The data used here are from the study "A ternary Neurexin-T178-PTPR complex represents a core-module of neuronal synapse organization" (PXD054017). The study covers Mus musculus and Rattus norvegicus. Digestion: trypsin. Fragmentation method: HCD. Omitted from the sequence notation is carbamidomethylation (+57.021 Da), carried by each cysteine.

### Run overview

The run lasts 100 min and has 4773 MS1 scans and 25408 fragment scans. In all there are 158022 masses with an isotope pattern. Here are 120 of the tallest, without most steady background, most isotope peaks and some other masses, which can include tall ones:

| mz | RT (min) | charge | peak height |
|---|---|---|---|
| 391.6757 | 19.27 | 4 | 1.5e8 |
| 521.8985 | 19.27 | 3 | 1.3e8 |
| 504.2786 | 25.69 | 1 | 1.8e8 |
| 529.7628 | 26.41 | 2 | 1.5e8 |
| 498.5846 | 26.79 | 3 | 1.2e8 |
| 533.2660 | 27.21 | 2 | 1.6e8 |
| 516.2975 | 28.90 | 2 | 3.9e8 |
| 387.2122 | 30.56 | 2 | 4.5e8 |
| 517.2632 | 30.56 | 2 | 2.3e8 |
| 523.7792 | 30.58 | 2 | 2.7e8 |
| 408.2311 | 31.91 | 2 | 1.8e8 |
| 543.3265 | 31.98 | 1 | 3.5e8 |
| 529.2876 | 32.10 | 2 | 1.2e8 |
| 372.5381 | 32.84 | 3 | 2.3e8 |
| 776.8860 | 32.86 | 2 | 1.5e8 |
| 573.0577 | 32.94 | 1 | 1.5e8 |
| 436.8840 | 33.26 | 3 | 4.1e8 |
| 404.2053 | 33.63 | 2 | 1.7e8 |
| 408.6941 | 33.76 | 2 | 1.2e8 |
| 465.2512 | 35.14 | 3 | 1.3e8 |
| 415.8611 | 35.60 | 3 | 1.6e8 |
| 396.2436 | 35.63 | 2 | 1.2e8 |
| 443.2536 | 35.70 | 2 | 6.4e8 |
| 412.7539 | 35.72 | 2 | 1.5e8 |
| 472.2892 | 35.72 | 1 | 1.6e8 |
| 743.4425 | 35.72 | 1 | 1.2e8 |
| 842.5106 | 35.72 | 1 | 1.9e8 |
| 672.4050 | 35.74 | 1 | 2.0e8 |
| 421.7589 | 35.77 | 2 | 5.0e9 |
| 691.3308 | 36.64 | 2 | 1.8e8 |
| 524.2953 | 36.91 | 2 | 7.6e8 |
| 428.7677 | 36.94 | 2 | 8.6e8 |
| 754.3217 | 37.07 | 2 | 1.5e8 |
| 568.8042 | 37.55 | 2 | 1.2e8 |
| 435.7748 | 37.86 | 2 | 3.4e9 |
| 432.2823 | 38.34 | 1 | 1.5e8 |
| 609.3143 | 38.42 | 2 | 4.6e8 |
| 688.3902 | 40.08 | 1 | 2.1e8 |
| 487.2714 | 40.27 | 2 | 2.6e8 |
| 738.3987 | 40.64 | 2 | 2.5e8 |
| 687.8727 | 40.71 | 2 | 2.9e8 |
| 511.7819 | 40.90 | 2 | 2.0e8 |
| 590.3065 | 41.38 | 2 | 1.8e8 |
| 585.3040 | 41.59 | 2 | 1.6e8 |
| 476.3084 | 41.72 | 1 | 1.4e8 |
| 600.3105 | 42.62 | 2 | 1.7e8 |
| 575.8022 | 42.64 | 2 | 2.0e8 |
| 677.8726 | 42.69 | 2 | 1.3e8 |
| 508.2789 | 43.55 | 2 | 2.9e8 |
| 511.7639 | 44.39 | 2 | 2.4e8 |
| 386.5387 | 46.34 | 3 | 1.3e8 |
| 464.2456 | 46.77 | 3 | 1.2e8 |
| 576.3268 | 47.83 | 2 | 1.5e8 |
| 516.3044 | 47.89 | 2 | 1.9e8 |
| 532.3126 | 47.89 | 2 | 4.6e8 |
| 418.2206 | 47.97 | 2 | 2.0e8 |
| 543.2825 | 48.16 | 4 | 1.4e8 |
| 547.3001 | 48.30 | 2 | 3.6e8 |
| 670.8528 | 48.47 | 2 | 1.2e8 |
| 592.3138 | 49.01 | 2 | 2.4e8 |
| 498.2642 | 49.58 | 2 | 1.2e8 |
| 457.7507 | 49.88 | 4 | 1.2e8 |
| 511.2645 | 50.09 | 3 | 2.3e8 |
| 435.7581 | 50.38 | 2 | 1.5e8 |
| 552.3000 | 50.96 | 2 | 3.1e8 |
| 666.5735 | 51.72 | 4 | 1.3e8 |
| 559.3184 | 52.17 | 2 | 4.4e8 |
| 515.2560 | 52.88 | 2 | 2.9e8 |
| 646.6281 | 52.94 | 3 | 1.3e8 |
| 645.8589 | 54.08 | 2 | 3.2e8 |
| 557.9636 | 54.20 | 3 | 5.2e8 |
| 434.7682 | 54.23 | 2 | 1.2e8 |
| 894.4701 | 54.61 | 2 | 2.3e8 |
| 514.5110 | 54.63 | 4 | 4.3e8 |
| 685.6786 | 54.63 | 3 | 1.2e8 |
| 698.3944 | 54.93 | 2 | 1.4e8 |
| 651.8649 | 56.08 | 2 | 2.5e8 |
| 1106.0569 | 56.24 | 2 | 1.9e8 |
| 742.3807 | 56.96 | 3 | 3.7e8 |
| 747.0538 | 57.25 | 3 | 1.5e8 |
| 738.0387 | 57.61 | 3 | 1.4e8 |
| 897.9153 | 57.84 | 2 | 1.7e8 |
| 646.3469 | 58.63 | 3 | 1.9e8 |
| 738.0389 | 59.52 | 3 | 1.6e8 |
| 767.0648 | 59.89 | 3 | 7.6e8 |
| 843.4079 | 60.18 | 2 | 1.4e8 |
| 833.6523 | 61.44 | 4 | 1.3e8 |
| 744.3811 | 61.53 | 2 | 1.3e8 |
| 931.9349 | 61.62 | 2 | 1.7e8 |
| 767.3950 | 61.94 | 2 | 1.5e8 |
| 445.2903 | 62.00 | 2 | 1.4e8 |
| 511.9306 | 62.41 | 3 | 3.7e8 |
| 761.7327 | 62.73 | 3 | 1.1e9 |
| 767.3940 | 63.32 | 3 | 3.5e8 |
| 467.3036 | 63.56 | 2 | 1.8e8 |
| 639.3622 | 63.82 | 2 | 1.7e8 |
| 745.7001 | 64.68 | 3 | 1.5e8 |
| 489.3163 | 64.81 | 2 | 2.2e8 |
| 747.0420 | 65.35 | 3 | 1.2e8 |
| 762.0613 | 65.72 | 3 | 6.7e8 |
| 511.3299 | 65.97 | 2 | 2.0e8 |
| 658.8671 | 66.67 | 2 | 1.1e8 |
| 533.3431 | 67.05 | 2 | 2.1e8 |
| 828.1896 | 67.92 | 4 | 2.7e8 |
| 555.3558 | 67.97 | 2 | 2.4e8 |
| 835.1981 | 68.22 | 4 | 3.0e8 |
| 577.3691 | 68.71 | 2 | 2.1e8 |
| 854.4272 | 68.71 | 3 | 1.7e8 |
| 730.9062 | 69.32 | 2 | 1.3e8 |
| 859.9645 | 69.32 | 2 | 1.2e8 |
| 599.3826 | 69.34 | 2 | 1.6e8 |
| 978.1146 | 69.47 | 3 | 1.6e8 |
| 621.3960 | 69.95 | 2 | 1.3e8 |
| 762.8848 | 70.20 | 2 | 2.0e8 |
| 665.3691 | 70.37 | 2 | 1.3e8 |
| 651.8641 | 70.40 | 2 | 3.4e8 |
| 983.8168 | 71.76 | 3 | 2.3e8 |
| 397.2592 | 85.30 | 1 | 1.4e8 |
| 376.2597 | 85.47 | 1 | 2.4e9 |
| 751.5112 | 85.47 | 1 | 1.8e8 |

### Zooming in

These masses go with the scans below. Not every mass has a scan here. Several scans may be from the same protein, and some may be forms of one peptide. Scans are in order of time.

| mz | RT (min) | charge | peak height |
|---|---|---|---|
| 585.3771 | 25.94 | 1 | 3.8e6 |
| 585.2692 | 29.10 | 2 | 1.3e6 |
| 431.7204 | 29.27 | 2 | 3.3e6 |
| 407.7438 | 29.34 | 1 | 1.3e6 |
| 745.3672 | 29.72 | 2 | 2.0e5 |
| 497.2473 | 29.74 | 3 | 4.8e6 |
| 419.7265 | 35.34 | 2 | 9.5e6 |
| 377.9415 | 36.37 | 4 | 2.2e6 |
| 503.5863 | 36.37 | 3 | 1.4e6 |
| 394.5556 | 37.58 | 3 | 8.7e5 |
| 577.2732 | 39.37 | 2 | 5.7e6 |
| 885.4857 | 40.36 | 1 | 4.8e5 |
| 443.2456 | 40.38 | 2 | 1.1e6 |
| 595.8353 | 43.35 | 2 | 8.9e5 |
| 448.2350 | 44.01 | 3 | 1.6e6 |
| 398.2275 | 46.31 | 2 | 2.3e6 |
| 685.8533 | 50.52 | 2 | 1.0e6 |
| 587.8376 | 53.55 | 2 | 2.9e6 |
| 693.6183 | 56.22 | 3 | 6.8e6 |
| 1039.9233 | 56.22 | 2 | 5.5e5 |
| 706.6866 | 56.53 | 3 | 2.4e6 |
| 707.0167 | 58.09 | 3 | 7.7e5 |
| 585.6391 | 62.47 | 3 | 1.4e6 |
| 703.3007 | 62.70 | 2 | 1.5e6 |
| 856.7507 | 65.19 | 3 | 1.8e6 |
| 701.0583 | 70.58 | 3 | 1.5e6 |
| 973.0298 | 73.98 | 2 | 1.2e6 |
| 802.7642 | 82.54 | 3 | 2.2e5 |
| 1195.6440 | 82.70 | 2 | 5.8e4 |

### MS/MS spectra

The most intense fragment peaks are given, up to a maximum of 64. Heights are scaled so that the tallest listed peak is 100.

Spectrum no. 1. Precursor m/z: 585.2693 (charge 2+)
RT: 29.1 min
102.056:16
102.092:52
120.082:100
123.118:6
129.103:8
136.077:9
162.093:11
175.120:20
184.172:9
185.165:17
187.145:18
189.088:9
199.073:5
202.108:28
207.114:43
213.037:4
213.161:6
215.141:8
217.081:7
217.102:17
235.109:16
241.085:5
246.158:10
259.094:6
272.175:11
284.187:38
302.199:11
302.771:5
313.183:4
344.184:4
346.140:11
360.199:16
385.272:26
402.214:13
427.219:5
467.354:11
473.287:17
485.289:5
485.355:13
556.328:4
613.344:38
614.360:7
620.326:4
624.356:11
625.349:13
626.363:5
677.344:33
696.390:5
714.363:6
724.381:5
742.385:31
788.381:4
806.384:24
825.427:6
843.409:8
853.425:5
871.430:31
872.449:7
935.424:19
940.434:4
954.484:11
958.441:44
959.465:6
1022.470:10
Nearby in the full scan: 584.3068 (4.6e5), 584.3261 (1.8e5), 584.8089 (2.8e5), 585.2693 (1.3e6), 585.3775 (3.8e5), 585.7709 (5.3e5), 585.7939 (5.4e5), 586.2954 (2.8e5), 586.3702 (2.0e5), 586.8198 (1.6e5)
Candidates, best first:
* FSEEGM[Oxidation]INAR	99%
Source protein: Teneurin-2 (Tenm2, Q9WTS5, Mus musculus)
Peak identities: 120.082 -> imm F, 207.114 -> a2+, 613.344 -> y6-CH4SO+, 677.344 -> y6+, 742.385 -> y7-CH4SO+, 871.430 -> y8-CH4SO+, 806.384 -> y7+, 175.120 -> y1+, 935.424 -> y8+, 217.102 -> b2-H2O+, 473.287 -> y4+, 360.199 -> y3+, 102.056 -> imm E, 235.109 -> b2+, 346.140 -> b3-H2O+, 1022.470 -> y9+, 246.158 -> y2+, 556.328 -> y5-CH4SO+, 788.381 -> y7-H2O+, 620.326 -> y5+

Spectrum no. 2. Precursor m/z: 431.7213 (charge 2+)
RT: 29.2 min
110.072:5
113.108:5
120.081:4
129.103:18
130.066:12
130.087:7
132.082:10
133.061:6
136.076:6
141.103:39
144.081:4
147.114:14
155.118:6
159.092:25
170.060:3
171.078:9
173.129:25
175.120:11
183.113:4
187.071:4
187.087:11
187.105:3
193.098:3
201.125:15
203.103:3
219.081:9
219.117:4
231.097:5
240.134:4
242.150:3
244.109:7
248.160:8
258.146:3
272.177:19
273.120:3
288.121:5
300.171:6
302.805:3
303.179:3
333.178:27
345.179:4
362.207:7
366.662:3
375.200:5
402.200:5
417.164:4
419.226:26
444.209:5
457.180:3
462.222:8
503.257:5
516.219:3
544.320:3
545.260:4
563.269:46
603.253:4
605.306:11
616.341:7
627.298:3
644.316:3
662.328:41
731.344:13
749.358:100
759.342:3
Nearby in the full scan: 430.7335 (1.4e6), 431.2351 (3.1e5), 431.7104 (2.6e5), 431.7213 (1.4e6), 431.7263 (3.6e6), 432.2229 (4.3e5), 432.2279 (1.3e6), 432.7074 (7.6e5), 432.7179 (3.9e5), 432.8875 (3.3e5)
Candidates, best first:
* LWTEGEK	99%
Source protein: Teneurin-2 (Tenm2, Q9WTS5, Mus musculus) (or a close relative)
Peak identities: 749.358 -> y6+, 563.269 -> y5+, 333.178 -> y3+, 159.092 -> imm W, 272.177 -> a2+, 129.103 -> y1-H2O+, 147.114 -> y1+, 731.344 -> y6-H2O+, 462.222 -> y4+, 130.087 -> y1-NH3+, 300.171 -> b2+, 231.097 -> int TE, 288.121 -> int TEG, 444.209 -> y4-H2O+, 545.260 -> y5-H2O+, 187.071 -> int EG, 417.164 -> int TEGE, 366.662 -> y6-NH3++, 258.146 -> y2-H2O+, 203.103 -> int TE-CO

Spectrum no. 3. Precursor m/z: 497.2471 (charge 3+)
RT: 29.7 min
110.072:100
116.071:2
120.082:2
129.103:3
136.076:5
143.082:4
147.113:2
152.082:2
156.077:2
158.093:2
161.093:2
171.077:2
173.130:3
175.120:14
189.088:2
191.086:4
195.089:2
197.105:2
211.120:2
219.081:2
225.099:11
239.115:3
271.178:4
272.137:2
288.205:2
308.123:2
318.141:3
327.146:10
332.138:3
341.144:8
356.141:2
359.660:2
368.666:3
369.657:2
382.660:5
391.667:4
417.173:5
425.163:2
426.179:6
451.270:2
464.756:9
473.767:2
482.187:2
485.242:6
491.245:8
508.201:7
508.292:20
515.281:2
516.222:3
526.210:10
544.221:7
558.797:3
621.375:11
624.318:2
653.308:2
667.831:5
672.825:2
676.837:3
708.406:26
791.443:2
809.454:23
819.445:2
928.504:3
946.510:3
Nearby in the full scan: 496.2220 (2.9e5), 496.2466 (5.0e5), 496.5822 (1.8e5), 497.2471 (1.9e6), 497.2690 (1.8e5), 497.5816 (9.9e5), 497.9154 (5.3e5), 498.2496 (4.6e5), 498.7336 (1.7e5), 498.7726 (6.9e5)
Candidates, best first:
* HSMSTHTSIGYIR	99%
Source protein: Teneurin-2 (Tenm2, Q9WTS5, Mus musculus)
Peak identities: 110.072 -> imm H, 708.406 -> y6+, 809.454 -> y7+, 508.292 -> y4+, 175.120 -> y1+, 621.375 -> y5+, 225.099 -> b2+, 526.210 -> b5-H2O+, 464.756 -> y8-H2O++, 341.144 -> b6++, 491.245 -> precursor-H2O+++, 544.221 -> b5+, 426.179 -> b8-H2O++, 136.076 -> imm Y, 667.831 -> y12-H2O++, 382.660 -> b7-H2O++, 271.178 -> y2-NH3+, 391.667 -> b7++, 191.086 -> int SM-CO, 928.504 -> y8-H2O+, 239.115 -> int TH, 946.510 -> y8+, 676.837 -> y12++, 558.797 -> y10-H2O++, 332.138 -> b6-H2O++, 516.222 -> a5+, 356.141 -> b3+, 219.081 -> int SM, 158.093 -> y1-NH3+, 624.318 -> y11-H2O++, 791.443 -> y7-H2O+, 171.077 -> int ST-H2O, 197.105 -> a2+, 451.270 -> y3+, 515.281 -> y9-H2O++, 425.163 -> b4-H2O+, 288.205 -> y2+, 211.120 -> int TH-CO, 161.093 -> int ST-CO, 189.088 -> int ST

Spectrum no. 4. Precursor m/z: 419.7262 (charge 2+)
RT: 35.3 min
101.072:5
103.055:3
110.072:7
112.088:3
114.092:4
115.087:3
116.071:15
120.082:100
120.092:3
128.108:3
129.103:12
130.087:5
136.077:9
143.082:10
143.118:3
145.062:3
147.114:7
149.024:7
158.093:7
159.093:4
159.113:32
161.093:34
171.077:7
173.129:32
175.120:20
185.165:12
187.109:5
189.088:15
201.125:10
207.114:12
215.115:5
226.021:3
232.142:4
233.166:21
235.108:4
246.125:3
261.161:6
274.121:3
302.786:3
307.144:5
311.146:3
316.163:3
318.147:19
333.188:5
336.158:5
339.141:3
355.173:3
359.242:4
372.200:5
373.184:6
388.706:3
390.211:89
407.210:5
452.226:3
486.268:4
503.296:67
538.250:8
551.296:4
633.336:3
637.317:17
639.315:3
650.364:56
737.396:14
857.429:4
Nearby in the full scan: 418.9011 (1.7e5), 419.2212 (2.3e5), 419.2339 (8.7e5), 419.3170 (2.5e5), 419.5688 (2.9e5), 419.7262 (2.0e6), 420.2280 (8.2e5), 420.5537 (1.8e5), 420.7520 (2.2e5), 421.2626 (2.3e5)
Candidates, best first:
* TSFLGTGR	99%
Source protein: Teneurin-2 (Tenm2, Q9WTS5, Mus musculus)
Peak identities: 120.082 -> imm F, 390.211 -> y4+, 503.296 -> y5+, 650.364 -> y6+, 161.093 -> a2+, 233.166 -> int FL-CO, 175.120 -> y1+, 318.147 -> b3-H2O+, 189.088 -> b2+, 737.396 -> y7+, 207.114 -> int SF-CO, 171.077 -> b2-H2O+, 158.093 -> y1-NH3+, 261.161 -> int FL, 373.184 -> y4-NH3+, 215.115 -> y2-NH3+, 333.188 -> y3+, 372.200 -> y4-H2O+, 336.158 -> b3+, 232.142 -> y2+, 486.268 -> y5-NH3+, 235.108 -> int SF, 112.088 -> imm R-NH3, 633.336 -> y6-NH3+, 316.163 -> y3-NH3+

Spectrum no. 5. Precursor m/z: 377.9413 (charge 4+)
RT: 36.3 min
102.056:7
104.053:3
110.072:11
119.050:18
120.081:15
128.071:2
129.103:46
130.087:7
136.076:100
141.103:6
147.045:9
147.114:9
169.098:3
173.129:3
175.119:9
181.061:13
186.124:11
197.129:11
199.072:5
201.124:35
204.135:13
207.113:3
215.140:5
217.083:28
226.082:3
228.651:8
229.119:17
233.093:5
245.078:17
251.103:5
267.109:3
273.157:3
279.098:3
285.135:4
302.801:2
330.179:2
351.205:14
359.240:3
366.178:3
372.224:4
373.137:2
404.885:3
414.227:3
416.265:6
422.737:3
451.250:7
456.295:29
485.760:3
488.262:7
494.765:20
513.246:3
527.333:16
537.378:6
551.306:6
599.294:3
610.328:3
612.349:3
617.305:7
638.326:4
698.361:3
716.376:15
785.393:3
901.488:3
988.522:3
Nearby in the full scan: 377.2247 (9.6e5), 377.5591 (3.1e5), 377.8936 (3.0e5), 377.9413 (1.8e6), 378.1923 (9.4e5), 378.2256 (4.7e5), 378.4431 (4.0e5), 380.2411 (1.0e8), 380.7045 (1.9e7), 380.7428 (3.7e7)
Candidates, best first:
* YDEISGKVEHFGK	99%
Source protein: Teneurin-2 (Tenm2, Q9WTS5, Mus musculus)
Peak identities: 136.076 -> imm Y, 129.103 -> y1-H2O+, 201.124 -> int IS, 217.083 -> int DE-CO, 494.765 -> y9++, 229.119 -> int VE, 245.078 -> int DE, 716.376 -> y6+, 120.081 -> imm F, 351.205 -> y3+, 204.135 -> y2+, 186.124 -> y2-H2O+, 110.072 -> imm H, 147.114 -> y1+, 102.056 -> imm E, 451.250 -> y8++, 488.262 -> y4+, 617.305 -> y5+, 130.087 -> y1-NH3+, 551.306 -> y10++, 251.103 -> a2+, 285.135 -> int HF, 372.224 -> int SGKV, 279.098 -> b2+, 366.178 -> int VEH, 273.157 -> int SGK, 422.737 -> y7++, 988.522 -> y9+, 173.129 -> int IS-CO, 485.760 -> y9-H2O++, 599.294 -> y5-H2O+, 513.246 -> int VEHF, 267.109 -> int EH, 698.361 -> y6-H2O+, 414.227 -> y7-NH3++, 901.488 -> y8+, 330.179 -> y9+++

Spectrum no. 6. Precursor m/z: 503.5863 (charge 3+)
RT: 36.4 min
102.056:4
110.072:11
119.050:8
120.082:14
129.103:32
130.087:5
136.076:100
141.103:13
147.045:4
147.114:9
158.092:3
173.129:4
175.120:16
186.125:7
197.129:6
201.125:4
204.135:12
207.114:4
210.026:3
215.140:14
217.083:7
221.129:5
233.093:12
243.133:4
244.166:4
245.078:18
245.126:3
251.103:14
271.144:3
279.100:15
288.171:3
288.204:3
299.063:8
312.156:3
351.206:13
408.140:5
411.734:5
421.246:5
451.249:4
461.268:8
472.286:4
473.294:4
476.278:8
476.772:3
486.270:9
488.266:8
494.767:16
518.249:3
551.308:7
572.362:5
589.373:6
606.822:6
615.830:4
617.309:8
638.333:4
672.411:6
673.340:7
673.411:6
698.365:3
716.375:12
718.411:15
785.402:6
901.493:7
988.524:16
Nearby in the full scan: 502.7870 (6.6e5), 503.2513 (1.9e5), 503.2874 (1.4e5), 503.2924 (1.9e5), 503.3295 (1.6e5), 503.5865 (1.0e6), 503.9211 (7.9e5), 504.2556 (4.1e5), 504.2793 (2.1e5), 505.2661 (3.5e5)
The same neutral mass as scan 5, at another charge and at about the same time. Shared peaks include that scan's y4+, y5+, y6+, y8+, y8++, y9+, y9++ and y10++.
Candidates, best first:
* YDEISGKVEHFGK	99%
Source protein: Teneurin-2 (Tenm2, Q9WTS5, Mus musculus)
Peak identities: 136.076 -> imm Y, 129.103 -> y1-H2O+, 245.078 -> int DE, 494.767 -> y9++, 988.524 -> y9+, 279.100 -> b2+, 120.082 -> imm F, 215.140 -> int EI-CO, 251.103 -> a2+, 351.206 -> y3+, 204.135 -> y2+, 716.375 -> y6+, 110.072 -> imm H, 147.114 -> y1+, 617.309 -> y5+, 488.266 -> y4+, 186.125 -> y2-H2O+, 551.308 -> y10++, 673.340 -> y12++, 217.083 -> int DE-CO, 901.493 -> y8+, 606.822 -> y11-H2O++, 408.140 -> b3+, 130.087 -> y1-NH3+, 201.125 -> int IS, 243.133 -> int EI, 173.129 -> int IS-CO, 615.830 -> y11++, 102.056 -> imm E, 451.249 -> y8++, 698.365 -> y6-H2O+

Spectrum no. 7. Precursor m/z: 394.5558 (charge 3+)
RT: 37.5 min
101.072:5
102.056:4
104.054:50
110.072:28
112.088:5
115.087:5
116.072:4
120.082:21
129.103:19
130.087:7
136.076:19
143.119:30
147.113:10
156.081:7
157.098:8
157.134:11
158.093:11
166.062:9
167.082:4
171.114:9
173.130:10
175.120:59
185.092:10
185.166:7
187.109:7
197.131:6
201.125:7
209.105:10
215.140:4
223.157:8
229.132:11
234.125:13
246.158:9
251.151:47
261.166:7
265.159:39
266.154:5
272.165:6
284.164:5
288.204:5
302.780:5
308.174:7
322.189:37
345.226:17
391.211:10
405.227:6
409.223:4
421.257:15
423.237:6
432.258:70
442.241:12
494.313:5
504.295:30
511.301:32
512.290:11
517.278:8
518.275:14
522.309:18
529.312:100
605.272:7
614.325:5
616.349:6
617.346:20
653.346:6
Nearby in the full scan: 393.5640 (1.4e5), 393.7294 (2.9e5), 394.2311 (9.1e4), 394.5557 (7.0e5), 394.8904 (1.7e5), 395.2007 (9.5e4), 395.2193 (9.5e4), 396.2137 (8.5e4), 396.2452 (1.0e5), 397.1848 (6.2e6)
Candidates, best first:
* LHAVTMPSVAR	99%
Source protein: Teneurin-2 (Tenm2, Q9WTS5, Mus musculus)
Peak identities: 529.312 -> y5+, 432.258 -> y4+, 175.120 -> y1+, 104.054 -> imm M, 251.151 -> b2+, 265.159 -> y5++, 322.189 -> b3+, 511.301 -> y5-H2O+, 504.295 -> b5-H2O+, 143.119 -> int AV-CO, 110.072 -> imm H, 522.309 -> b5+, 345.226 -> y3+, 421.257 -> b4+, 158.093 -> y1-NH3+, 512.290 -> y5-NH3+, 229.132 -> y2-NH3+, 173.130 -> int VT-CO, 209.105 -> int HA, 185.092 -> int PS, 171.114 -> int AV, 246.158 -> y2+, 157.098 -> int PS-CO, 223.157 -> a2+, 201.125 -> int VT, 308.174 -> int HAV, 187.109 -> int SV, 653.346 -> b6+, 112.088 -> imm R-NH3, 284.164 -> int PSV, 494.313 -> a5+, 167.082 -> int PS-H2O, 409.223 -> int HAVT

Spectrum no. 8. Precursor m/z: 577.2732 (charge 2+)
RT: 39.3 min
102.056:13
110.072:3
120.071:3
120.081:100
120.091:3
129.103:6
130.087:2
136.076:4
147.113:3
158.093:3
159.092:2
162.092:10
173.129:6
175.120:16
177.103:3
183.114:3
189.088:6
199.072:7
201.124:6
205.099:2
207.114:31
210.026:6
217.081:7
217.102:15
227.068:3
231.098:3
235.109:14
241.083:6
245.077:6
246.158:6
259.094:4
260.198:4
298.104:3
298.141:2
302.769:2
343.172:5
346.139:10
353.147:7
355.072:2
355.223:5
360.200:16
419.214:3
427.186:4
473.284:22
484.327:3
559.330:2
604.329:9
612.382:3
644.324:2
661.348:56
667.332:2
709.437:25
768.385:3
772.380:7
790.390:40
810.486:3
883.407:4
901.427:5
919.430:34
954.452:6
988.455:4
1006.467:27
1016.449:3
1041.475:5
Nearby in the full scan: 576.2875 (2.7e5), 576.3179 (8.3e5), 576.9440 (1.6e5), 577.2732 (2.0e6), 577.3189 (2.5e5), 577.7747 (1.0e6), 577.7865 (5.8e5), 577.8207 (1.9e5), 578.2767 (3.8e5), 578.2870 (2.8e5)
Relative to scan 1, this peptide measures about 15.99 Da lighter. Recurring here: that scan's b2+, y1+, y2+, y3+ and y4+. Shifted by that mass: scan 1's y5+ to 604.329, y6+ to 661.348, y7+ to 790.390, y8+ to 919.430, y9+ to 1006.467.
Candidates, best first:
* FSEEGMINAR	99%
Source protein: Teneurin-2 (Tenm2, Q9WTS5, Mus musculus)
Peak identities: 120.081 -> imm F, 661.348 -> y6+, 790.390 -> y7+, 919.430 -> y8+, 207.114 -> a2+, 1006.467 -> y9+, 473.284 -> y4+, 175.120 -> y1+, 360.200 -> y3+, 235.109 -> b2+, 102.056 -> imm E, 346.139 -> b3-H2O+, 604.329 -> y5+, 199.072 -> int SE-H2O, 772.380 -> y7-H2O+, 217.081 -> int SE, 189.088 -> int SE-CO, 241.083 -> int EE-H2O, 246.158 -> y2+, 901.427 -> y8-H2O+, 343.172 -> y3-NH3+, 259.094 -> int EE, 988.455 -> y9-H2O+, 231.098 -> int EE-CO, 158.093 -> y1-NH3+, 644.324 -> y6-NH3+
Probable co-eluting peptide: LSADTYEDLK [z=2] - 147.113 -> y1+, 201.124 -> b2+, 260.198 -> y2+, 667.332 -> y5+, 768.385 -> y6+, 883.407 -> y7+, 954.452 -> y8+, 1041.475 -> y9+

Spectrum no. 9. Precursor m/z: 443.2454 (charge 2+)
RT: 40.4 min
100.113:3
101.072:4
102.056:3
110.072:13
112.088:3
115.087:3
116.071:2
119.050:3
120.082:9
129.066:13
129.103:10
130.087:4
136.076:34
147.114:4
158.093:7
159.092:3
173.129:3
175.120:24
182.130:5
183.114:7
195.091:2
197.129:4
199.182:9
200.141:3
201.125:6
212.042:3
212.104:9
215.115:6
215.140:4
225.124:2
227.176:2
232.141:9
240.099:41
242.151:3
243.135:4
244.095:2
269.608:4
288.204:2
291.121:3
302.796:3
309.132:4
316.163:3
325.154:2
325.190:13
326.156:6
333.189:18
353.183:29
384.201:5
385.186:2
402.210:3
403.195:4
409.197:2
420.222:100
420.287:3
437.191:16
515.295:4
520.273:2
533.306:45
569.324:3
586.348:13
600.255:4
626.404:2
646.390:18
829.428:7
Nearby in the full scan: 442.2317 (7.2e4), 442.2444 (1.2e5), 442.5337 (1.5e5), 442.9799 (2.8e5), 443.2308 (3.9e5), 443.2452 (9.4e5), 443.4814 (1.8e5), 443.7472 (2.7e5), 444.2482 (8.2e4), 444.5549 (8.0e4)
Candidates, best first:
* [Gln->pyro-Glu]-QQLLSTGR	99%
Source protein: Teneurin-2 (Tenm2, Q9WTS5, Mus musculus)
Peak identities: 420.222 -> y4+, 533.306 -> y5+, 240.099 -> b2+, 353.183 -> b3+, 175.120 -> y1+, 646.390 -> y6+, 333.189 -> y3+, 325.190 -> a3+, 232.141 -> y2+, 212.104 -> a2+, 199.182 -> int LL-CO, 158.093 -> y1-NH3+, 183.114 -> int LS-H2O, 215.115 -> y2-NH3+, 201.125 -> int LS, 403.195 -> y4-NH3+, 101.072 -> imm Q, 515.295 -> y5-H2O+, 402.210 -> y4-H2O+, 112.088 -> imm R-NH3, 316.163 -> y3-NH3+, 173.129 -> int LS-CO, 242.151 -> int QL, 227.176 -> int LL

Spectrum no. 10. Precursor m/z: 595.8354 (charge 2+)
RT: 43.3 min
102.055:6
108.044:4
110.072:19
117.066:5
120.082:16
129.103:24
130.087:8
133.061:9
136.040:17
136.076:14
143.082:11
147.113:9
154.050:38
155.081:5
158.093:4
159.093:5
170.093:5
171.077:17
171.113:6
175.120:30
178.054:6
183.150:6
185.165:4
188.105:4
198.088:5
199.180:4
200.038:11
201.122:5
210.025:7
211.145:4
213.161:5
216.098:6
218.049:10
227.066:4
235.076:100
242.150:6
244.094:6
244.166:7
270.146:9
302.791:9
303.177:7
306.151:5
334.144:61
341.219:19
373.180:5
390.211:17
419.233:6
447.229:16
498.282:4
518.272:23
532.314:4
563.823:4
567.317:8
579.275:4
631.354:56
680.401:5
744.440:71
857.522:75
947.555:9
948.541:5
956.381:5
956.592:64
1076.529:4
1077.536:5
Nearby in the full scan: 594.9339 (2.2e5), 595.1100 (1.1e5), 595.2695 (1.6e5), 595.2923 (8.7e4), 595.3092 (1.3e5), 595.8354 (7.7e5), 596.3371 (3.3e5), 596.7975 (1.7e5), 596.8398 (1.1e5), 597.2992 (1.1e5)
Candidates, best first:
* SM[Oxidation]VLLLQSQR	99%
Source protein: Teneurin-2 (Tenm2, Q9WTS5, Mus musculus)
Peak identities: 235.076 -> b2+, 857.522 -> y7+, 744.440 -> y6+, 956.592 -> y8+, 334.144 -> b3+, 631.354 -> y5+, 175.120 -> y1+, 518.272 -> y4+, 171.077 -> b2-CH4SO+, 390.211 -> y3+, 447.229 -> b4+, 270.146 -> b3-CH4SO+, 303.177 -> y2+, 419.233 -> a4+, 216.098 -> int QS, 242.150 -> int LQ, 198.088 -> int QS-H2O, 213.161 -> int VL, 306.151 -> a3+, 373.180 -> y3-NH3+, 185.165 -> int VL-CO, 188.105 -> int QS-CO, 158.093 -> y1-NH3+

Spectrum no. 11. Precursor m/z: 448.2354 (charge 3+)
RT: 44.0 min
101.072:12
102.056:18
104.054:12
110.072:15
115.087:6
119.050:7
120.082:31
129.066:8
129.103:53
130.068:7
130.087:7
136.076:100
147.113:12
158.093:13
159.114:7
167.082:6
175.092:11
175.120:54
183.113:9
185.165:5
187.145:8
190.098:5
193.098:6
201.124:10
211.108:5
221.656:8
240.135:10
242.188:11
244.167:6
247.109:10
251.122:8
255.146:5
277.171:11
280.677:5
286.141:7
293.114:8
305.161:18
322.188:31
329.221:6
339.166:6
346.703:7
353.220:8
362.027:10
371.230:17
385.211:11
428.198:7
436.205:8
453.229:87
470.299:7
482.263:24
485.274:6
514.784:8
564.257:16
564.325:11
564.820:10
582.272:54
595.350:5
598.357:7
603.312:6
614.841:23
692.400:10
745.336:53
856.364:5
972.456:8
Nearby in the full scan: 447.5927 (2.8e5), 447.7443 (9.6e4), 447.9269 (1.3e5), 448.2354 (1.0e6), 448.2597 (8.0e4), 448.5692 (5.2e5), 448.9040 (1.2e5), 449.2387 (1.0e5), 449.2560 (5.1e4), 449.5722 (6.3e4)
Candidates, best first:
* IKEVQYEMFR	98%
Source protein: Teneurin-2 (Tenm2, Q9WTS5, Mus musculus)
Peak identities: 136.076 -> imm Y, 453.229 -> y3+, 175.120 -> y1+, 582.272 -> y4+, 745.336 -> y5+, 322.188 -> y2+, 120.082 -> imm F, 305.161 -> y2-NH3+, 102.056 -> imm E, 371.230 -> b3+, 564.257 -> y4-H2O+, 158.093 -> y1-NH3+, 104.054 -> imm M, 101.072 -> imm Q, 242.188 -> b2+, 353.220 -> b3-H2O+, 293.114 -> int YE, 436.205 -> y3-NH3+, 972.456 -> y7+, 598.357 -> b5+, 428.198 -> y6-H2O++, 470.299 -> b4+, 485.274 -> int KEVQ, 856.364 -> y6-NH3+

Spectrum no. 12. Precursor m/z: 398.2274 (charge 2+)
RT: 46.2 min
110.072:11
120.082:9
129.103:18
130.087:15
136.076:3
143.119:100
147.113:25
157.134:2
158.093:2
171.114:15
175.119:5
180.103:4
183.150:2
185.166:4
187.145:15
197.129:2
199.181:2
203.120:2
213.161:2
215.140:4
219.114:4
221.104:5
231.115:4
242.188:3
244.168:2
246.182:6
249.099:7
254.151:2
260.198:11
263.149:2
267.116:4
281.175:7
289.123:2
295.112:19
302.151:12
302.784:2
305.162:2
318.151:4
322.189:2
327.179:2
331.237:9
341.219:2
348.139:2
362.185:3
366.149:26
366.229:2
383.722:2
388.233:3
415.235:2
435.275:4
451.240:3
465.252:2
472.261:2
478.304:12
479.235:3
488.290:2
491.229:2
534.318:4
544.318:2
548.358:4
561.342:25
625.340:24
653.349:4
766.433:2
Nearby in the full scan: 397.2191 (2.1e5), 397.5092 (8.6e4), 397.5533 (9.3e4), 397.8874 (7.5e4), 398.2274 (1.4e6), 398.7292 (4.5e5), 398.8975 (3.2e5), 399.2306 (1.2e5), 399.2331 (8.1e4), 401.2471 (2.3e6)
Candidates, best first:
* GIM[Oxidation]FAIK	98%
Source protein: Teneurin-2 (Tenm2, Q9WTS5, Mus musculus)
Peak identities: 143.119 -> a2+, 366.149 -> int M[Oxidation]FA, 147.113 -> y1+, 561.342 -> y5-CH4SO+, 625.340 -> y5+, 295.112 -> int M[Oxidation]F, 129.103 -> y1-H2O+, 130.087 -> y1-NH3+, 171.114 -> b2+, 478.304 -> y4+, 260.198 -> y2+, 331.237 -> y3+, 120.082 -> imm F, 267.116 -> int M[Oxidation]F-CO, 219.114 -> int FA, 318.151 -> b3+, 479.235 -> int IM[Oxidation]FA, 242.188 -> y2-H2O+, 472.261 -> b5-CH4SO+, 254.151 -> b3-CH4SO+, 366.229 -> precursor-CH4SO++

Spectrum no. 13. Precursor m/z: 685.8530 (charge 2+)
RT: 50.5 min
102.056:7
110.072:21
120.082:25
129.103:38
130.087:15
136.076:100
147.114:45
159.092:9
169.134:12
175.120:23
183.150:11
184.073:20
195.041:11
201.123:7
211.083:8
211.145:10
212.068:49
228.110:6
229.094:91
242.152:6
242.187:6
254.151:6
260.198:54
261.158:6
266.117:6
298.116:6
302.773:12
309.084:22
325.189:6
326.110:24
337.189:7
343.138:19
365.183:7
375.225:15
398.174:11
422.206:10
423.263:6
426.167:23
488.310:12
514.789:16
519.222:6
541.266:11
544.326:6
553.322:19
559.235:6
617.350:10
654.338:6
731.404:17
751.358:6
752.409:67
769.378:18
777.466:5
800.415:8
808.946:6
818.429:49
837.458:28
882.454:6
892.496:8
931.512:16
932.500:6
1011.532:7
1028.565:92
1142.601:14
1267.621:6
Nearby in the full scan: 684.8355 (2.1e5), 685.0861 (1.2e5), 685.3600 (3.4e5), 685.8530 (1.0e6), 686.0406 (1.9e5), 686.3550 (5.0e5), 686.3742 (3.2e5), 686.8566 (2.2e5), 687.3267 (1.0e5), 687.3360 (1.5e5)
Candidates, best first:
* NNNPLSNELDLK	99%
Source protein: Teneurin-2 (Tenm2, Q9WTS5, Mus musculus)
Peak identities: 1028.565 -> y9+, 229.094 -> b2+, 260.198 -> y2+, 212.068 -> b2-NH3+, 818.429 -> y7+, 147.114 -> y1+, 129.103 -> y1-H2O+, 326.110 -> b3-NH3+, 343.138 -> b3+, 731.404 -> y6+, 931.512 -> y8+, 514.789 -> y9++, 375.225 -> y3+, 130.087 -> y1-NH3+, 1142.601 -> y10+, 488.310 -> y4+, 541.266 -> int PLSNE, 183.150 -> int PL-CO, 211.145 -> int PL, 617.350 -> y5+, 800.415 -> y7-H2O+, 211.083 -> b2-H2O+, 102.056 -> imm E, 1011.532 -> y9-NH3+, 201.123 -> int LS, 325.189 -> int NPL, 242.187 -> y2-H2O+

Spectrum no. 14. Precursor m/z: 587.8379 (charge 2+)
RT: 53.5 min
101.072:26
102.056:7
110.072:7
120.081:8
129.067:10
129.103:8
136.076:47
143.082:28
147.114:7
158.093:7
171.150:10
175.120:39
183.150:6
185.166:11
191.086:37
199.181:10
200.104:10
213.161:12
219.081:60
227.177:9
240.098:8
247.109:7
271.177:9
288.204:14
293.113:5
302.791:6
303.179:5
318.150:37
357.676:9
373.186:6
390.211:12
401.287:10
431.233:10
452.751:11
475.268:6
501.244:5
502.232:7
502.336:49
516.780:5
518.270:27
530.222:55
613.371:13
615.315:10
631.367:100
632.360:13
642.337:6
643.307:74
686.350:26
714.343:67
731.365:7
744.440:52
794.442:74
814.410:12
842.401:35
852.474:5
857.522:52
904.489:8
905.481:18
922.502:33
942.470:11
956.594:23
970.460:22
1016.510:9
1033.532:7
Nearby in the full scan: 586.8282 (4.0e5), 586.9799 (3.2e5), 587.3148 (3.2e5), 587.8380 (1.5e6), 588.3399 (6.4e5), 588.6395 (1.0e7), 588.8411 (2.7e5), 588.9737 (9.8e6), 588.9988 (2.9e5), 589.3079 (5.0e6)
Against scan 10, this peptide measures about 16.00 Da lighter. Recurring here: that scan's y1+, y2+, y3+, y4+, y6+, y7+ and y8+. Shifted by that mass: scan 10's b2+ to 219.081, b3+ to 318.150, b4+ to 431.233.
Candidates, best first:
* SMVLLLQSQR	99%
Source protein: Teneurin-2 (Tenm2, Q9WTS5, Mus musculus)
Peak identities: 219.081 -> b2+, 744.440 -> y6+, 857.522 -> y7+, 175.120 -> y1+, 318.150 -> b3+, 191.086 -> a2+, 518.270 -> y4+, 101.072 -> imm Q, 956.594 -> y8+, 390.211 -> y3+, 431.233 -> b4+, 158.093 -> y1-NH3+, 373.186 -> y3-NH3+, 501.244 -> y4-NH3+, 303.179 -> y2+
Probable co-eluting peptide: DREELAQQYETILR [z=3] - 288.204 -> y2+, 401.287 -> y3+, 502.336 -> y4+, 530.222 -> b4+, 643.307 -> b5+, 714.343 -> b6+, 794.442 -> y6+, 842.401 -> b7+, 922.502 -> y7+, 970.460 -> b8+

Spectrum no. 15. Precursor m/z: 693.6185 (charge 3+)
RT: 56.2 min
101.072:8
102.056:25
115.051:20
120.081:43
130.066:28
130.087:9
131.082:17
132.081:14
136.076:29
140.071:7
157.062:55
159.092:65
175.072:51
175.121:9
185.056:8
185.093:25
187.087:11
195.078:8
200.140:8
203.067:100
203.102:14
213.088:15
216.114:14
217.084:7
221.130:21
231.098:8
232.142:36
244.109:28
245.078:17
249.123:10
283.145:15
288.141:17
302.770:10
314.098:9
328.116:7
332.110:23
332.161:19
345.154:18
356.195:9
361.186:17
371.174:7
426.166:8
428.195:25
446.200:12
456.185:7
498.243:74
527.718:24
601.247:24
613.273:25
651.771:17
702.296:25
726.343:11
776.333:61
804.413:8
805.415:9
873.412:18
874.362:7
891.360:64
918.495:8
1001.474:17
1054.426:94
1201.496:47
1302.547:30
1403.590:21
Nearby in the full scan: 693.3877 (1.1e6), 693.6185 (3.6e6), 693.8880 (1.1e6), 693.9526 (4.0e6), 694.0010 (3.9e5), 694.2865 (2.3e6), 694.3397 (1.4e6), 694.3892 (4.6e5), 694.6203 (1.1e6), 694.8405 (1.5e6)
Candidates, best first:
* SDETGWTTFYDYDHEGR	99%
Source protein: Teneurin-2 (Tenm2, Q9WTS5, Mus musculus)
Peak identities: 203.067 -> b2+, 1054.426 -> y8+, 498.243 -> y4+, 159.092 -> imm W, 891.360 -> y7+, 776.333 -> y6+, 175.072 -> a2+, 1201.496 -> y9+, 120.081 -> imm F, 232.142 -> y2+, 1302.547 -> y10+, 136.076 -> imm Y, 244.109 -> int GW, 613.273 -> y5+, 185.093 -> int TT-H2O, 102.056 -> imm E, 702.296 -> y11++, 527.718 -> y8++, 601.247 -> y9++, 332.110 -> b3+, 1403.590 -> y11+, 221.130 -> int TF-CO, 345.154 -> int TGW, 245.078 -> int DE, 651.771 -> y10++, 361.186 -> y3+, 213.088 -> int ET-H2O, 216.114 -> int GW-CO, 203.102 -> int TT, 249.123 -> int TF, 314.098 -> b3-H2O+, 175.121 -> y1+, 426.166 -> int FYD, 231.098 -> int ET, 185.056 -> b2-H2O+, 217.084 -> int DE-CO, 874.362 -> y14++
Probable co-eluting peptide: VGMVQFSTSEFR [z=2] - 288.141 -> b3+, 726.343 -> y6+, 873.412 -> y7+, 1001.474 -> y8+

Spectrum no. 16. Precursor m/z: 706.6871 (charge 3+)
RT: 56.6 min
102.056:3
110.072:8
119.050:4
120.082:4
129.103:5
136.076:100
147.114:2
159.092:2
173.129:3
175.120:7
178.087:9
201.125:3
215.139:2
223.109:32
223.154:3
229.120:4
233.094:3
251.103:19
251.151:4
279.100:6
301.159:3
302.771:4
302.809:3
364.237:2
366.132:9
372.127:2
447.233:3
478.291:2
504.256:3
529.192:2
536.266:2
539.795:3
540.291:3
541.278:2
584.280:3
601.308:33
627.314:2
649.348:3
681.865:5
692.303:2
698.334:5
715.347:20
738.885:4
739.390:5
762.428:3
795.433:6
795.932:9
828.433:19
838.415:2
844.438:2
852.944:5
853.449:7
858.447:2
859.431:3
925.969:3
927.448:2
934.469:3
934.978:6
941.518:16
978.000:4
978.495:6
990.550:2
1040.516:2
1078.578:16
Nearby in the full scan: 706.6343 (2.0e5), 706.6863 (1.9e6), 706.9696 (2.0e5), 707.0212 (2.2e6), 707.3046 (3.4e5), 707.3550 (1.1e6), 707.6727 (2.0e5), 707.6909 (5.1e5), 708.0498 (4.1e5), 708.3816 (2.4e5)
Candidates, best first:
* YSYDLNGNLHLLNPGNSAR	99%
Source protein: Teneurin-2 (Tenm2, Q9WTS5, Mus musculus)
Peak identities: 136.076 -> imm Y, 601.308 -> y6+, 223.109 -> a2+, 715.347 -> y7+, 251.103 -> b2+, 828.433 -> y8+, 1078.578 -> y10+, 941.518 -> y9+, 795.932 -> y15++ M+1, 366.132 -> int SYD, 110.072 -> imm H, 175.120 -> y1+, 853.449 -> y16++ M+1, 279.100 -> int YD, 978.495 -> y18++ M+1, 795.433 -> y15++, 934.978 -> y17++ M+1, 739.390 -> y14++ M+1, 698.334 -> y7-NH3+, 852.944 -> y16++, 681.865 -> y13++, 978.000 -> y18++, 738.885 -> y14++, 229.120 -> int DL, 251.151 -> int LH, 233.094 -> b2-H2O+, 540.291 -> y10++ M+1, 934.469 -> y17++, 539.795 -> y10++, 925.969 -> y17-NH3++, 504.256 -> y5+, 301.159 -> y6++, 223.154 -> int LH-CO, 584.280 -> y6-NH3+, 201.125 -> int DL-CO, 447.233 -> y4+, 529.192 -> b4+, 844.438 -> y16-NH3++, 364.237 -> int LHL

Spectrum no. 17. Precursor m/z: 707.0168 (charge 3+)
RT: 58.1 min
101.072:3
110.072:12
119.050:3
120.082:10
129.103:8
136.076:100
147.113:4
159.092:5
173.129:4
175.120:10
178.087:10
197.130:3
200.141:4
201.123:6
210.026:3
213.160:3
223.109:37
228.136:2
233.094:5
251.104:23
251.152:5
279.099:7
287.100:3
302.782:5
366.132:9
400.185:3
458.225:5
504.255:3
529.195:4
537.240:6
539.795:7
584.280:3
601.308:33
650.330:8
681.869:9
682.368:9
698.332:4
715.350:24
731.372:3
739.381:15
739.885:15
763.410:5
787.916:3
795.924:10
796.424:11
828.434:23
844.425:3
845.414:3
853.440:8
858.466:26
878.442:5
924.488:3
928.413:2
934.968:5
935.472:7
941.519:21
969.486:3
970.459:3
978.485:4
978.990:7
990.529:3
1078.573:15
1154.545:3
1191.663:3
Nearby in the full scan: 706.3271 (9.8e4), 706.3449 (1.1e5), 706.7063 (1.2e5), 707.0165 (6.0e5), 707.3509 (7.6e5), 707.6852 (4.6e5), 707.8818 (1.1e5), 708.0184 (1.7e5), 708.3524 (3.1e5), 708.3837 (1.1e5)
Compared with scan 16, this peptide measures about 0.99 Da heavier. Shared peaks include scan 16's y5+, y6+, y7+, y8+, y9+, y10+, y10++ and y13++. Shifted by that mass, divided by the ion's charge: scan 16's y14++ to 739.381, y15++ to 795.924, y16++ to 853.440, y17++ to 934.968, y18++ to 978.485.
Candidates, best first:
* YSYDLN[Deamidated]GNLHLLNPGNSAR	95%
Source protein: Teneurin-2 (Tenm2, Q9WTS5, Mus musculus)
Peak identities: 136.076 -> imm Y, 223.109 -> a2+, 601.308 -> y6+, 715.350 -> y7+, 828.434 -> y8+, 251.104 -> b2+, 941.519 -> y9+, 739.885 -> y14++ M+1, 739.381 -> y14++, 1078.573 -> y10+, 110.072 -> imm H, 796.424 -> y15++ M+1, 795.924 -> y15++, 175.120 -> y1+, 682.368 -> y13++ M+1, 681.869 -> y13++, 366.132 -> int SYD, 853.440 -> y16++, 279.099 -> int YD, 935.472 -> y17++ M+1, 539.795 -> y10++, 978.990 -> y18++ M+1, 934.968 -> y17++, 251.152 -> int LH, 233.094 -> b2-H2O+, 978.485 -> y18++, 529.195 -> b4+, 200.141 -> int NL-CO, 287.100 -> int N[Deamidated]GN, 1191.663 -> y11+, 969.486 -> y18-H2O++, 400.185 -> int LN[Deamidated]GN, 584.280 -> y6-NH3+, 844.425 -> y16-H2O++, 504.255 -> y5+, 924.488 -> y9-NH3+, 228.136 -> int NL

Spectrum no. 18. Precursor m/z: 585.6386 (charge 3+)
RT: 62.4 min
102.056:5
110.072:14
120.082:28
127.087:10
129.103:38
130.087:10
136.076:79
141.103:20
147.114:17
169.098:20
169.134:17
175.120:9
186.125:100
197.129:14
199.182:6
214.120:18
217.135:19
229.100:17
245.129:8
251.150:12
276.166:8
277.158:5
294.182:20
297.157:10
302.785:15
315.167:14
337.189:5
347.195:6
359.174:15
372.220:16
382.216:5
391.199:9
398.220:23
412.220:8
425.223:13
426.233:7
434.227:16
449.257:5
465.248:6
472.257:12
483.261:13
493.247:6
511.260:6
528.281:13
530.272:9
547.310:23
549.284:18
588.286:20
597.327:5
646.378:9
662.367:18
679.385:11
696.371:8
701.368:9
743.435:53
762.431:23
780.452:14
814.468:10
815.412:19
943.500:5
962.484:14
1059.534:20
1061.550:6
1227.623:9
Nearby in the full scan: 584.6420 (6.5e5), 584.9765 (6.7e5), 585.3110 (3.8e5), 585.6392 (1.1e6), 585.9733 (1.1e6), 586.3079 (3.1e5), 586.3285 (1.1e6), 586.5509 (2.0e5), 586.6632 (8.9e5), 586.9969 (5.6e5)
Candidates, best first:
* NVGKEPAPFNLYMFK	99%
Source protein: Teneurin-2 (Tenm2, Q9WTS5, Mus musculus)
Peak identities: 186.125 -> a2+, 136.076 -> imm Y, 129.103 -> y1-H2O+, 120.082 -> imm F, 1059.534 -> y8+, 588.286 -> y4+, 141.103 -> int PA-CO, 294.182 -> y2+, 169.098 -> int PA, 217.135 -> int PF-CO, 815.412 -> y6+, 214.120 -> b2+, 147.114 -> y1+, 359.174 -> int PFN, 962.484 -> y7+, 315.167 -> int GKE, 425.223 -> y3+, 528.281 -> b5+, 472.257 -> int PFNL, 130.087 -> y1-NH3+, 297.157 -> int GKE-H2O, 530.272 -> y8++, 701.368 -> y5+, 391.199 -> int NLY, 1227.623 -> y10+, 696.371 -> b7+, 245.129 -> int PF, 412.220 -> int GKEP, 426.233 -> int KEPA, 511.260 -> b5-NH3+, 382.216 -> b4-NH3+, 102.056 -> imm E, 277.158 -> y2-NH3+
Probable co-eluting peptide: IHFPLATYAPVISAEK [z=3] - 251.150 -> b2+, 347.195 -> y3+, 398.220 -> b3+, 434.227 -> y4+, 547.310 -> y5+, 646.378 -> y6+, 743.435 -> y7+, 814.468 -> y8+, 943.500 -> b8+

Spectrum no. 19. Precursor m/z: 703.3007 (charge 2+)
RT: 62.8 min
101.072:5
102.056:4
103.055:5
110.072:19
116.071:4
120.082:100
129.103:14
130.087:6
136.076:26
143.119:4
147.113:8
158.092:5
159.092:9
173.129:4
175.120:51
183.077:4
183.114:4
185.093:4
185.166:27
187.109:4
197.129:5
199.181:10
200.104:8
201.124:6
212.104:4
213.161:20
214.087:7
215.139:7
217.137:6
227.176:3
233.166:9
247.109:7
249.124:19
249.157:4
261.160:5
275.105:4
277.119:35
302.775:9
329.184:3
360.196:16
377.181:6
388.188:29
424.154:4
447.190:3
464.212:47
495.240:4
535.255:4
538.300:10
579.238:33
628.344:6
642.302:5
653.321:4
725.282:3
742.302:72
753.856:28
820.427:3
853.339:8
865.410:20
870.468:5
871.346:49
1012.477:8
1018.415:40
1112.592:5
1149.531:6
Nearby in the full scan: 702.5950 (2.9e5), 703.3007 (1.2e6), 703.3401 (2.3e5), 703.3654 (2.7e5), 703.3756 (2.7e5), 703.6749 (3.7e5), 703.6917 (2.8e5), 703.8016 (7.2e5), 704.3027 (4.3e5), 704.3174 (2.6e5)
Candidates, best first:
* [Gln->pyro-Glu]-QYIFEYDSSDR	99%
Source protein: Teneurin-2 (Tenm2, Q9WTS5, Mus musculus)
Peak identities: 120.082 -> imm F, 742.302 -> y6+, 175.120 -> y1+, 871.346 -> y7+, 464.212 -> y4+, 1018.415 -> y8+, 277.119 -> int FE, 579.238 -> y5+, 388.188 -> b3+, 136.076 -> imm Y, 249.124 -> int FE-CO, 360.196 -> a3+, 233.166 -> int IF-CO, 853.339 -> y7-H2O+, 247.109 -> a2+, 377.181 -> y3+, 158.092 -> y1-NH3+, 261.160 -> int IF, 101.072 -> imm Q, 275.105 -> b2+, 102.056 -> imm E, 535.255 -> b4+, 447.190 -> y4-NH3+, 725.282 -> y6-NH3+

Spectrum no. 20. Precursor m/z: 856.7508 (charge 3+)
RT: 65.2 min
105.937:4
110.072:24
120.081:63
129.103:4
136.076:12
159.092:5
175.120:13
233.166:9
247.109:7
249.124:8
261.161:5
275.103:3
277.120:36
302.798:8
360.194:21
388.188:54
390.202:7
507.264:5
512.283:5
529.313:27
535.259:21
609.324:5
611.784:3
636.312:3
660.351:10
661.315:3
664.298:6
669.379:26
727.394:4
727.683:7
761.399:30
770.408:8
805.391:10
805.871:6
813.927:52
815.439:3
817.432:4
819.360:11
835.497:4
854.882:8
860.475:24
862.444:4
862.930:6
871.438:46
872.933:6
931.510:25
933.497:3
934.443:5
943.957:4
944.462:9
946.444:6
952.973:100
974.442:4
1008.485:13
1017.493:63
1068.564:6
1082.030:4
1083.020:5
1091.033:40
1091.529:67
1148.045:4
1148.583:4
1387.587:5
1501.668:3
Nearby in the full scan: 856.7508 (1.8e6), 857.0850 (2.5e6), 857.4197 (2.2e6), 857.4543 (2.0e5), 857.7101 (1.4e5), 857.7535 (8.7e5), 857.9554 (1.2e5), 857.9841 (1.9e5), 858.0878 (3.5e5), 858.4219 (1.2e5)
Relative to scan 19, the neutral mass is about 1162.64 Da heavier. The peaks in common include scan 19's b2+, b3+, b4+ and y1+.
Candidates, best first:
* [Gln->pyro-Glu]-QYIFEYDSSDRLHAVTMPSVAR	99%
Source protein: Teneurin-2 (Tenm2, Q9WTS5, Mus musculus)
Peak identities: 952.973 -> y17++, 1091.529 -> y19++ M+1, 120.081 -> imm F, 1017.493 -> y18++, 388.188 -> b3+, 813.927 -> y15++, 871.438 -> y16++, 1091.033 -> y19++, 277.120 -> int FE, 761.399 -> y7+, 529.313 -> y5+, 669.379 -> y12++, 931.510 -> y9+, 860.475 -> y8+, 110.072 -> imm H, 360.194 -> a3+, 535.259 -> b4+, 175.120 -> y1+, 1008.485 -> y18-H2O++, 136.076 -> imm Y, 819.360 -> b13++, 660.351 -> y6+, 944.462 -> y17-NH3++, 233.166 -> int IF-CO, 854.882 -> b14++, 249.124 -> int FE-CO, 770.408 -> y14++, 727.683 -> y19+++, 390.202 -> int IFE, 247.109 -> a2+, 1068.564 -> y10+, 664.298 -> b5+, 862.930 -> y16-NH3++, 507.264 -> a4+, 261.161 -> int IF, 512.283 -> y5-NH3+, 1387.587 -> b11+, 862.444 -> y16-H2O++, 1082.030 -> y19-H2O++, 943.957 -> y17-H2O++, 275.103 -> b2+

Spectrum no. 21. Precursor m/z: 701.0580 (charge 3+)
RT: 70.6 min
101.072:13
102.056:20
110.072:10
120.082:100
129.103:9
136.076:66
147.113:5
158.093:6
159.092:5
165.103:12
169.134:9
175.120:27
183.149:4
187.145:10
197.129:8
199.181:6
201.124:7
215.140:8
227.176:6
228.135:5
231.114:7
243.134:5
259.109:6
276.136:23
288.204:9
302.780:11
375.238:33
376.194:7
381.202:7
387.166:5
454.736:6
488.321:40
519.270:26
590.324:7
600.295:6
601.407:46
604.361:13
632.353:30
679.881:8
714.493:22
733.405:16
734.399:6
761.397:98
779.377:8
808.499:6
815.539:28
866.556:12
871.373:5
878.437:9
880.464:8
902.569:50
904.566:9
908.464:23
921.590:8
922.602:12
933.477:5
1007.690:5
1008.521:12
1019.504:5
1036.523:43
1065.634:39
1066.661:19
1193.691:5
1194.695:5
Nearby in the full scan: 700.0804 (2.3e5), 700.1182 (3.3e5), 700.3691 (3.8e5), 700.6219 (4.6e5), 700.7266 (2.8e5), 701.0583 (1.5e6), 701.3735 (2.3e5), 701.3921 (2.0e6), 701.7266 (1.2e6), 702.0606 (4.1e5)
Candidates, best first:
* RFTNIEFQYSTLLLSIR	99%
Source protein: Teneurin-2 (Tenm2, Q9WTS5, Mus musculus)
Peak identities: 120.082 -> imm F, 761.397 -> b6+, 136.076 -> imm Y, 902.569 -> y8+, 601.407 -> y5+, 1036.523 -> b8+, 488.321 -> y4+, 1065.634 -> y9+, 375.238 -> y3+, 632.353 -> b5+, 815.539 -> y7+, 175.120 -> y1+, 519.270 -> b4+, 276.136 -> int FQ, 908.464 -> b7+, 714.493 -> y6+, 102.056 -> imm E, 733.405 -> a6+, 101.072 -> imm Q, 604.361 -> a5+, 187.145 -> int TL-CO, 288.204 -> y2+, 215.140 -> int TL, 880.464 -> a7+, 197.129 -> int TL-H2O, 381.202 -> b6++, 201.124 -> int LS, 600.295 -> b9++, 227.176 -> int LL, 199.181 -> int LL-CO, 454.736 -> b7++, 158.093 -> y1-NH3+, 243.134 -> int IE, 1194.695 -> y10+ M+1, 1019.504 -> b8-NH3+, 1193.691 -> y10+, 228.135 -> int NI

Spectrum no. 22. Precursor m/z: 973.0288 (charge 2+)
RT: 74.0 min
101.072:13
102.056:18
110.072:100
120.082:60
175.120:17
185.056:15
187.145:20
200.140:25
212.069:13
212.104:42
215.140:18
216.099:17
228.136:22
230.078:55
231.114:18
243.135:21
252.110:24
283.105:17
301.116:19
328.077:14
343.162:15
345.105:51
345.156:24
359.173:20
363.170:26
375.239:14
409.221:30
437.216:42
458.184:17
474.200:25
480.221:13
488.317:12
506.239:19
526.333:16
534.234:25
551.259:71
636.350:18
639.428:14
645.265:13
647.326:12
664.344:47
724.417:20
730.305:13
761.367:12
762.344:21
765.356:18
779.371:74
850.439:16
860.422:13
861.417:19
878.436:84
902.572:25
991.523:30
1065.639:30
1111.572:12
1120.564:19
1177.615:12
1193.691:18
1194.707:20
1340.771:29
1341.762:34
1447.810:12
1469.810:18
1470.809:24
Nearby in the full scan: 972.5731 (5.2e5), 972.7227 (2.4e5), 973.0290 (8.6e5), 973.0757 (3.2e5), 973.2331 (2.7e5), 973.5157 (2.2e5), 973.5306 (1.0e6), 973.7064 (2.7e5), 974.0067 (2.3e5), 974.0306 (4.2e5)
Relative to scan 21, the neutral mass is about 156.11 Da lighter. Shared peaks include scan 21's y1+, y3+, y4+, y8+, y9+ and y10+. Moved by the same mass: scan 21's b4+ to 363.170 (b3+ here).
Candidates, best first:
* FTNIEFQYSTLLLSIR	99%
Source protein: Teneurin-2 (Tenm2, Q9WTS5, Mus musculus)
Peak identities: 120.082 -> imm F, 1065.639 -> y9+, 1340.771 -> y11+, 363.170 -> b3+, 902.572 -> y8+, 1470.809 -> y12+ M+1, 345.156 -> b3-H2O+, 1469.810 -> y12+, 102.056 -> imm E, 231.114 -> b2-H2O+, 1193.691 -> y10+, 175.120 -> y1+, 375.239 -> y3+, 101.072 -> imm Q, 488.317 -> y4+

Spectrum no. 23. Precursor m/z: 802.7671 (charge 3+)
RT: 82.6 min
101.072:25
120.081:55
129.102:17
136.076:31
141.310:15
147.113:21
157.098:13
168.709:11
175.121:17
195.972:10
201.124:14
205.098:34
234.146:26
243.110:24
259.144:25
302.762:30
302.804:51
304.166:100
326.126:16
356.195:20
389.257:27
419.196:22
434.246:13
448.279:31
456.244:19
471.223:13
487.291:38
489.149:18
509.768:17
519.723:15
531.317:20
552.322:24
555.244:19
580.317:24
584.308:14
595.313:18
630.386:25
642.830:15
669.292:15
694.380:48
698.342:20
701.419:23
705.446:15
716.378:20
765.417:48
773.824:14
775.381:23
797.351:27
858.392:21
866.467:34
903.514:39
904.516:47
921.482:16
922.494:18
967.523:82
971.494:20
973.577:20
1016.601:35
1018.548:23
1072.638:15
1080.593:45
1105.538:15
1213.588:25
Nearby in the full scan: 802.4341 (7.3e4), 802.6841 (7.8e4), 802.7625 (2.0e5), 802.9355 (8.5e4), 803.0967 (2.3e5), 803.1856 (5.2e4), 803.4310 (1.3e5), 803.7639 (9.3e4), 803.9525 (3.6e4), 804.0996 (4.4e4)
Candidates, best first:
* FGVIYYDINQIITTAVM[Oxidation]TLSK	99%
Source protein: Teneurin-2 (Tenm2, Q9WTS5, Mus musculus)
Peak identities: 304.166 -> b3+, 967.523 -> y9+, 120.081 -> imm F, 694.380 -> y6+, 765.417 -> y7+, 1080.593 -> y10+, 903.514 -> y9-CH4SO+, 1016.601 -> y10-CH4SO+, 205.098 -> b2+, 866.467 -> y8+, 136.076 -> imm Y, 448.279 -> y4+, 234.146 -> y2+, 101.072 -> imm Q, 1213.588 -> b10+, 630.386 -> y6-CH4SO+, 580.317 -> b5+, 552.322 -> a5+, 243.110 -> int NQ, 701.419 -> y7-CH4SO+, 419.196 -> int TAVM[Oxidation], 858.392 -> b7+, 147.113 -> y1+, 971.494 -> b8+, 356.195 -> int INQ, 531.317 -> y5-CH4SO+, 555.244 -> int IYYD, 595.313 -> y5+, 129.102 -> y1-H2O+, 201.124 -> int LS, 471.223 -> int DINQ, 157.098 -> int GV

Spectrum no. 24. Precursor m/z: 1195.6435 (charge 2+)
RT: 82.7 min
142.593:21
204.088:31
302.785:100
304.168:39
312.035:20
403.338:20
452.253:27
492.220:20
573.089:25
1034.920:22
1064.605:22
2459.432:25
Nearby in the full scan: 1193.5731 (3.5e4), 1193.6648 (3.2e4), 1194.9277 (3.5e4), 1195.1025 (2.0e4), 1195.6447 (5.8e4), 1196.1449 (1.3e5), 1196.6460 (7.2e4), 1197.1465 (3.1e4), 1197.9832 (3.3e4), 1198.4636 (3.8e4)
Candidates, best first:
* FGVIYYDINQIITTAVMTLSK	60%
Source protein: Teneurin-2 (Tenm2, Q9WTS5, Mus musculus), if the peptide is right
Peak identities: 304.168 -> b3+, 1064.605 -> y10+

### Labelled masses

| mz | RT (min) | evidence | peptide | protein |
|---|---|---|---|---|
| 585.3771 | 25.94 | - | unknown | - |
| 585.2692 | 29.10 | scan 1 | FSEEGM[Oxidation]INAR | Tenm2 |
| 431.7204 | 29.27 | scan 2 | LWTEGEK | Tenm2 (or a close relative) |
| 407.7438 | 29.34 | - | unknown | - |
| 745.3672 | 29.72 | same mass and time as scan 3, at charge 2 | HSMSTHTSIGYIR | Tenm2 |
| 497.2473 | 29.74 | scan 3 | HSMSTHTSIGYIR | Tenm2 |
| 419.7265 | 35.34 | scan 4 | TSFLGTGR | Tenm2 |
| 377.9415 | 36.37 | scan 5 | YDEISGKVEHFGK | Tenm2 |
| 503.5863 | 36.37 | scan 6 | YDEISGKVEHFGK | Tenm2 |
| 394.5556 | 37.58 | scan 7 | LHAVTMPSVAR | Tenm2 |
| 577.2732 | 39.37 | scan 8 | FSEEGMINAR | Tenm2 |
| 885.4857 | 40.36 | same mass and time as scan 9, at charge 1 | [Gln->pyro-Glu]-QQLLSTGR | Tenm2 |
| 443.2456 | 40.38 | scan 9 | [Gln->pyro-Glu]-QQLLSTGR | Tenm2 |
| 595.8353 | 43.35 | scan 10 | SM[Oxidation]VLLLQSQR | Tenm2 |
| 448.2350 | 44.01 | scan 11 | IKEVQYEMFR | Tenm2 |
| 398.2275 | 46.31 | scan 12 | GIM[Oxidation]FAIK | Tenm2 |
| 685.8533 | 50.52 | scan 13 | NNNPLSNELDLK | Tenm2 |
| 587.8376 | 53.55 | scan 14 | SMVLLLQSQR | Tenm2 |
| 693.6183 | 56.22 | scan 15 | SDETGWTTFYDYDHEGR | Tenm2 |
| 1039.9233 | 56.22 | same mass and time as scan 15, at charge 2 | SDETGWTTFYDYDHEGR | Tenm2 |
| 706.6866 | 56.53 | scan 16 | YSYDLNGNLHLLNPGNSAR | Tenm2 |
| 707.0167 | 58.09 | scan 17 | YSYDLN[Deamidated]GNLHLLNPGNSAR | Tenm2 |
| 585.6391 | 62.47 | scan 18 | NVGKEPAPFNLYMFK | Tenm2 |
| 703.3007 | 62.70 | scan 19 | [Gln->pyro-Glu]-QYIFEYDSSDR | Tenm2 |
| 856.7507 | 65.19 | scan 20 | [Gln->pyro-Glu]-QYIFEYDSSDRLHAVTMPSVAR | Tenm2 |
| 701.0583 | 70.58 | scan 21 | RFTNIEFQYSTLLLSIR | Tenm2 |
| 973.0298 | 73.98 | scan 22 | FTNIEFQYSTLLLSIR | Tenm2 |
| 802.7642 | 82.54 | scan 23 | FGVIYYDINQIITTAVM[Oxidation]TLSK | Tenm2 |
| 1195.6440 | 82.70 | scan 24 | FGVIYYDINQIITTAVMTLSK (uncertain) | Tenm2, if the peptide is right |

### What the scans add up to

- Scans 1, 2, 3, 4, 5, 6, 7, 8, 9, 10, 11, 12, 13, 14, 15, 16, 17, 18, 19, 20, 21, 22 and 23: 19 peptides of Teneurin-2 (Tenm2, Q9WTS5, Mus musculus). These scans cover residues 1683-1699, 1930-1974, 1999-2006, 2069-2078, 2109-2142, 2150-2159, 2214-2232, 2437-2463, 2561-2567, 2654-2670 and 2714-2728 of its 2764 residues. 1 of the peptides could also come from a close relative. Scan 24 may belong here too.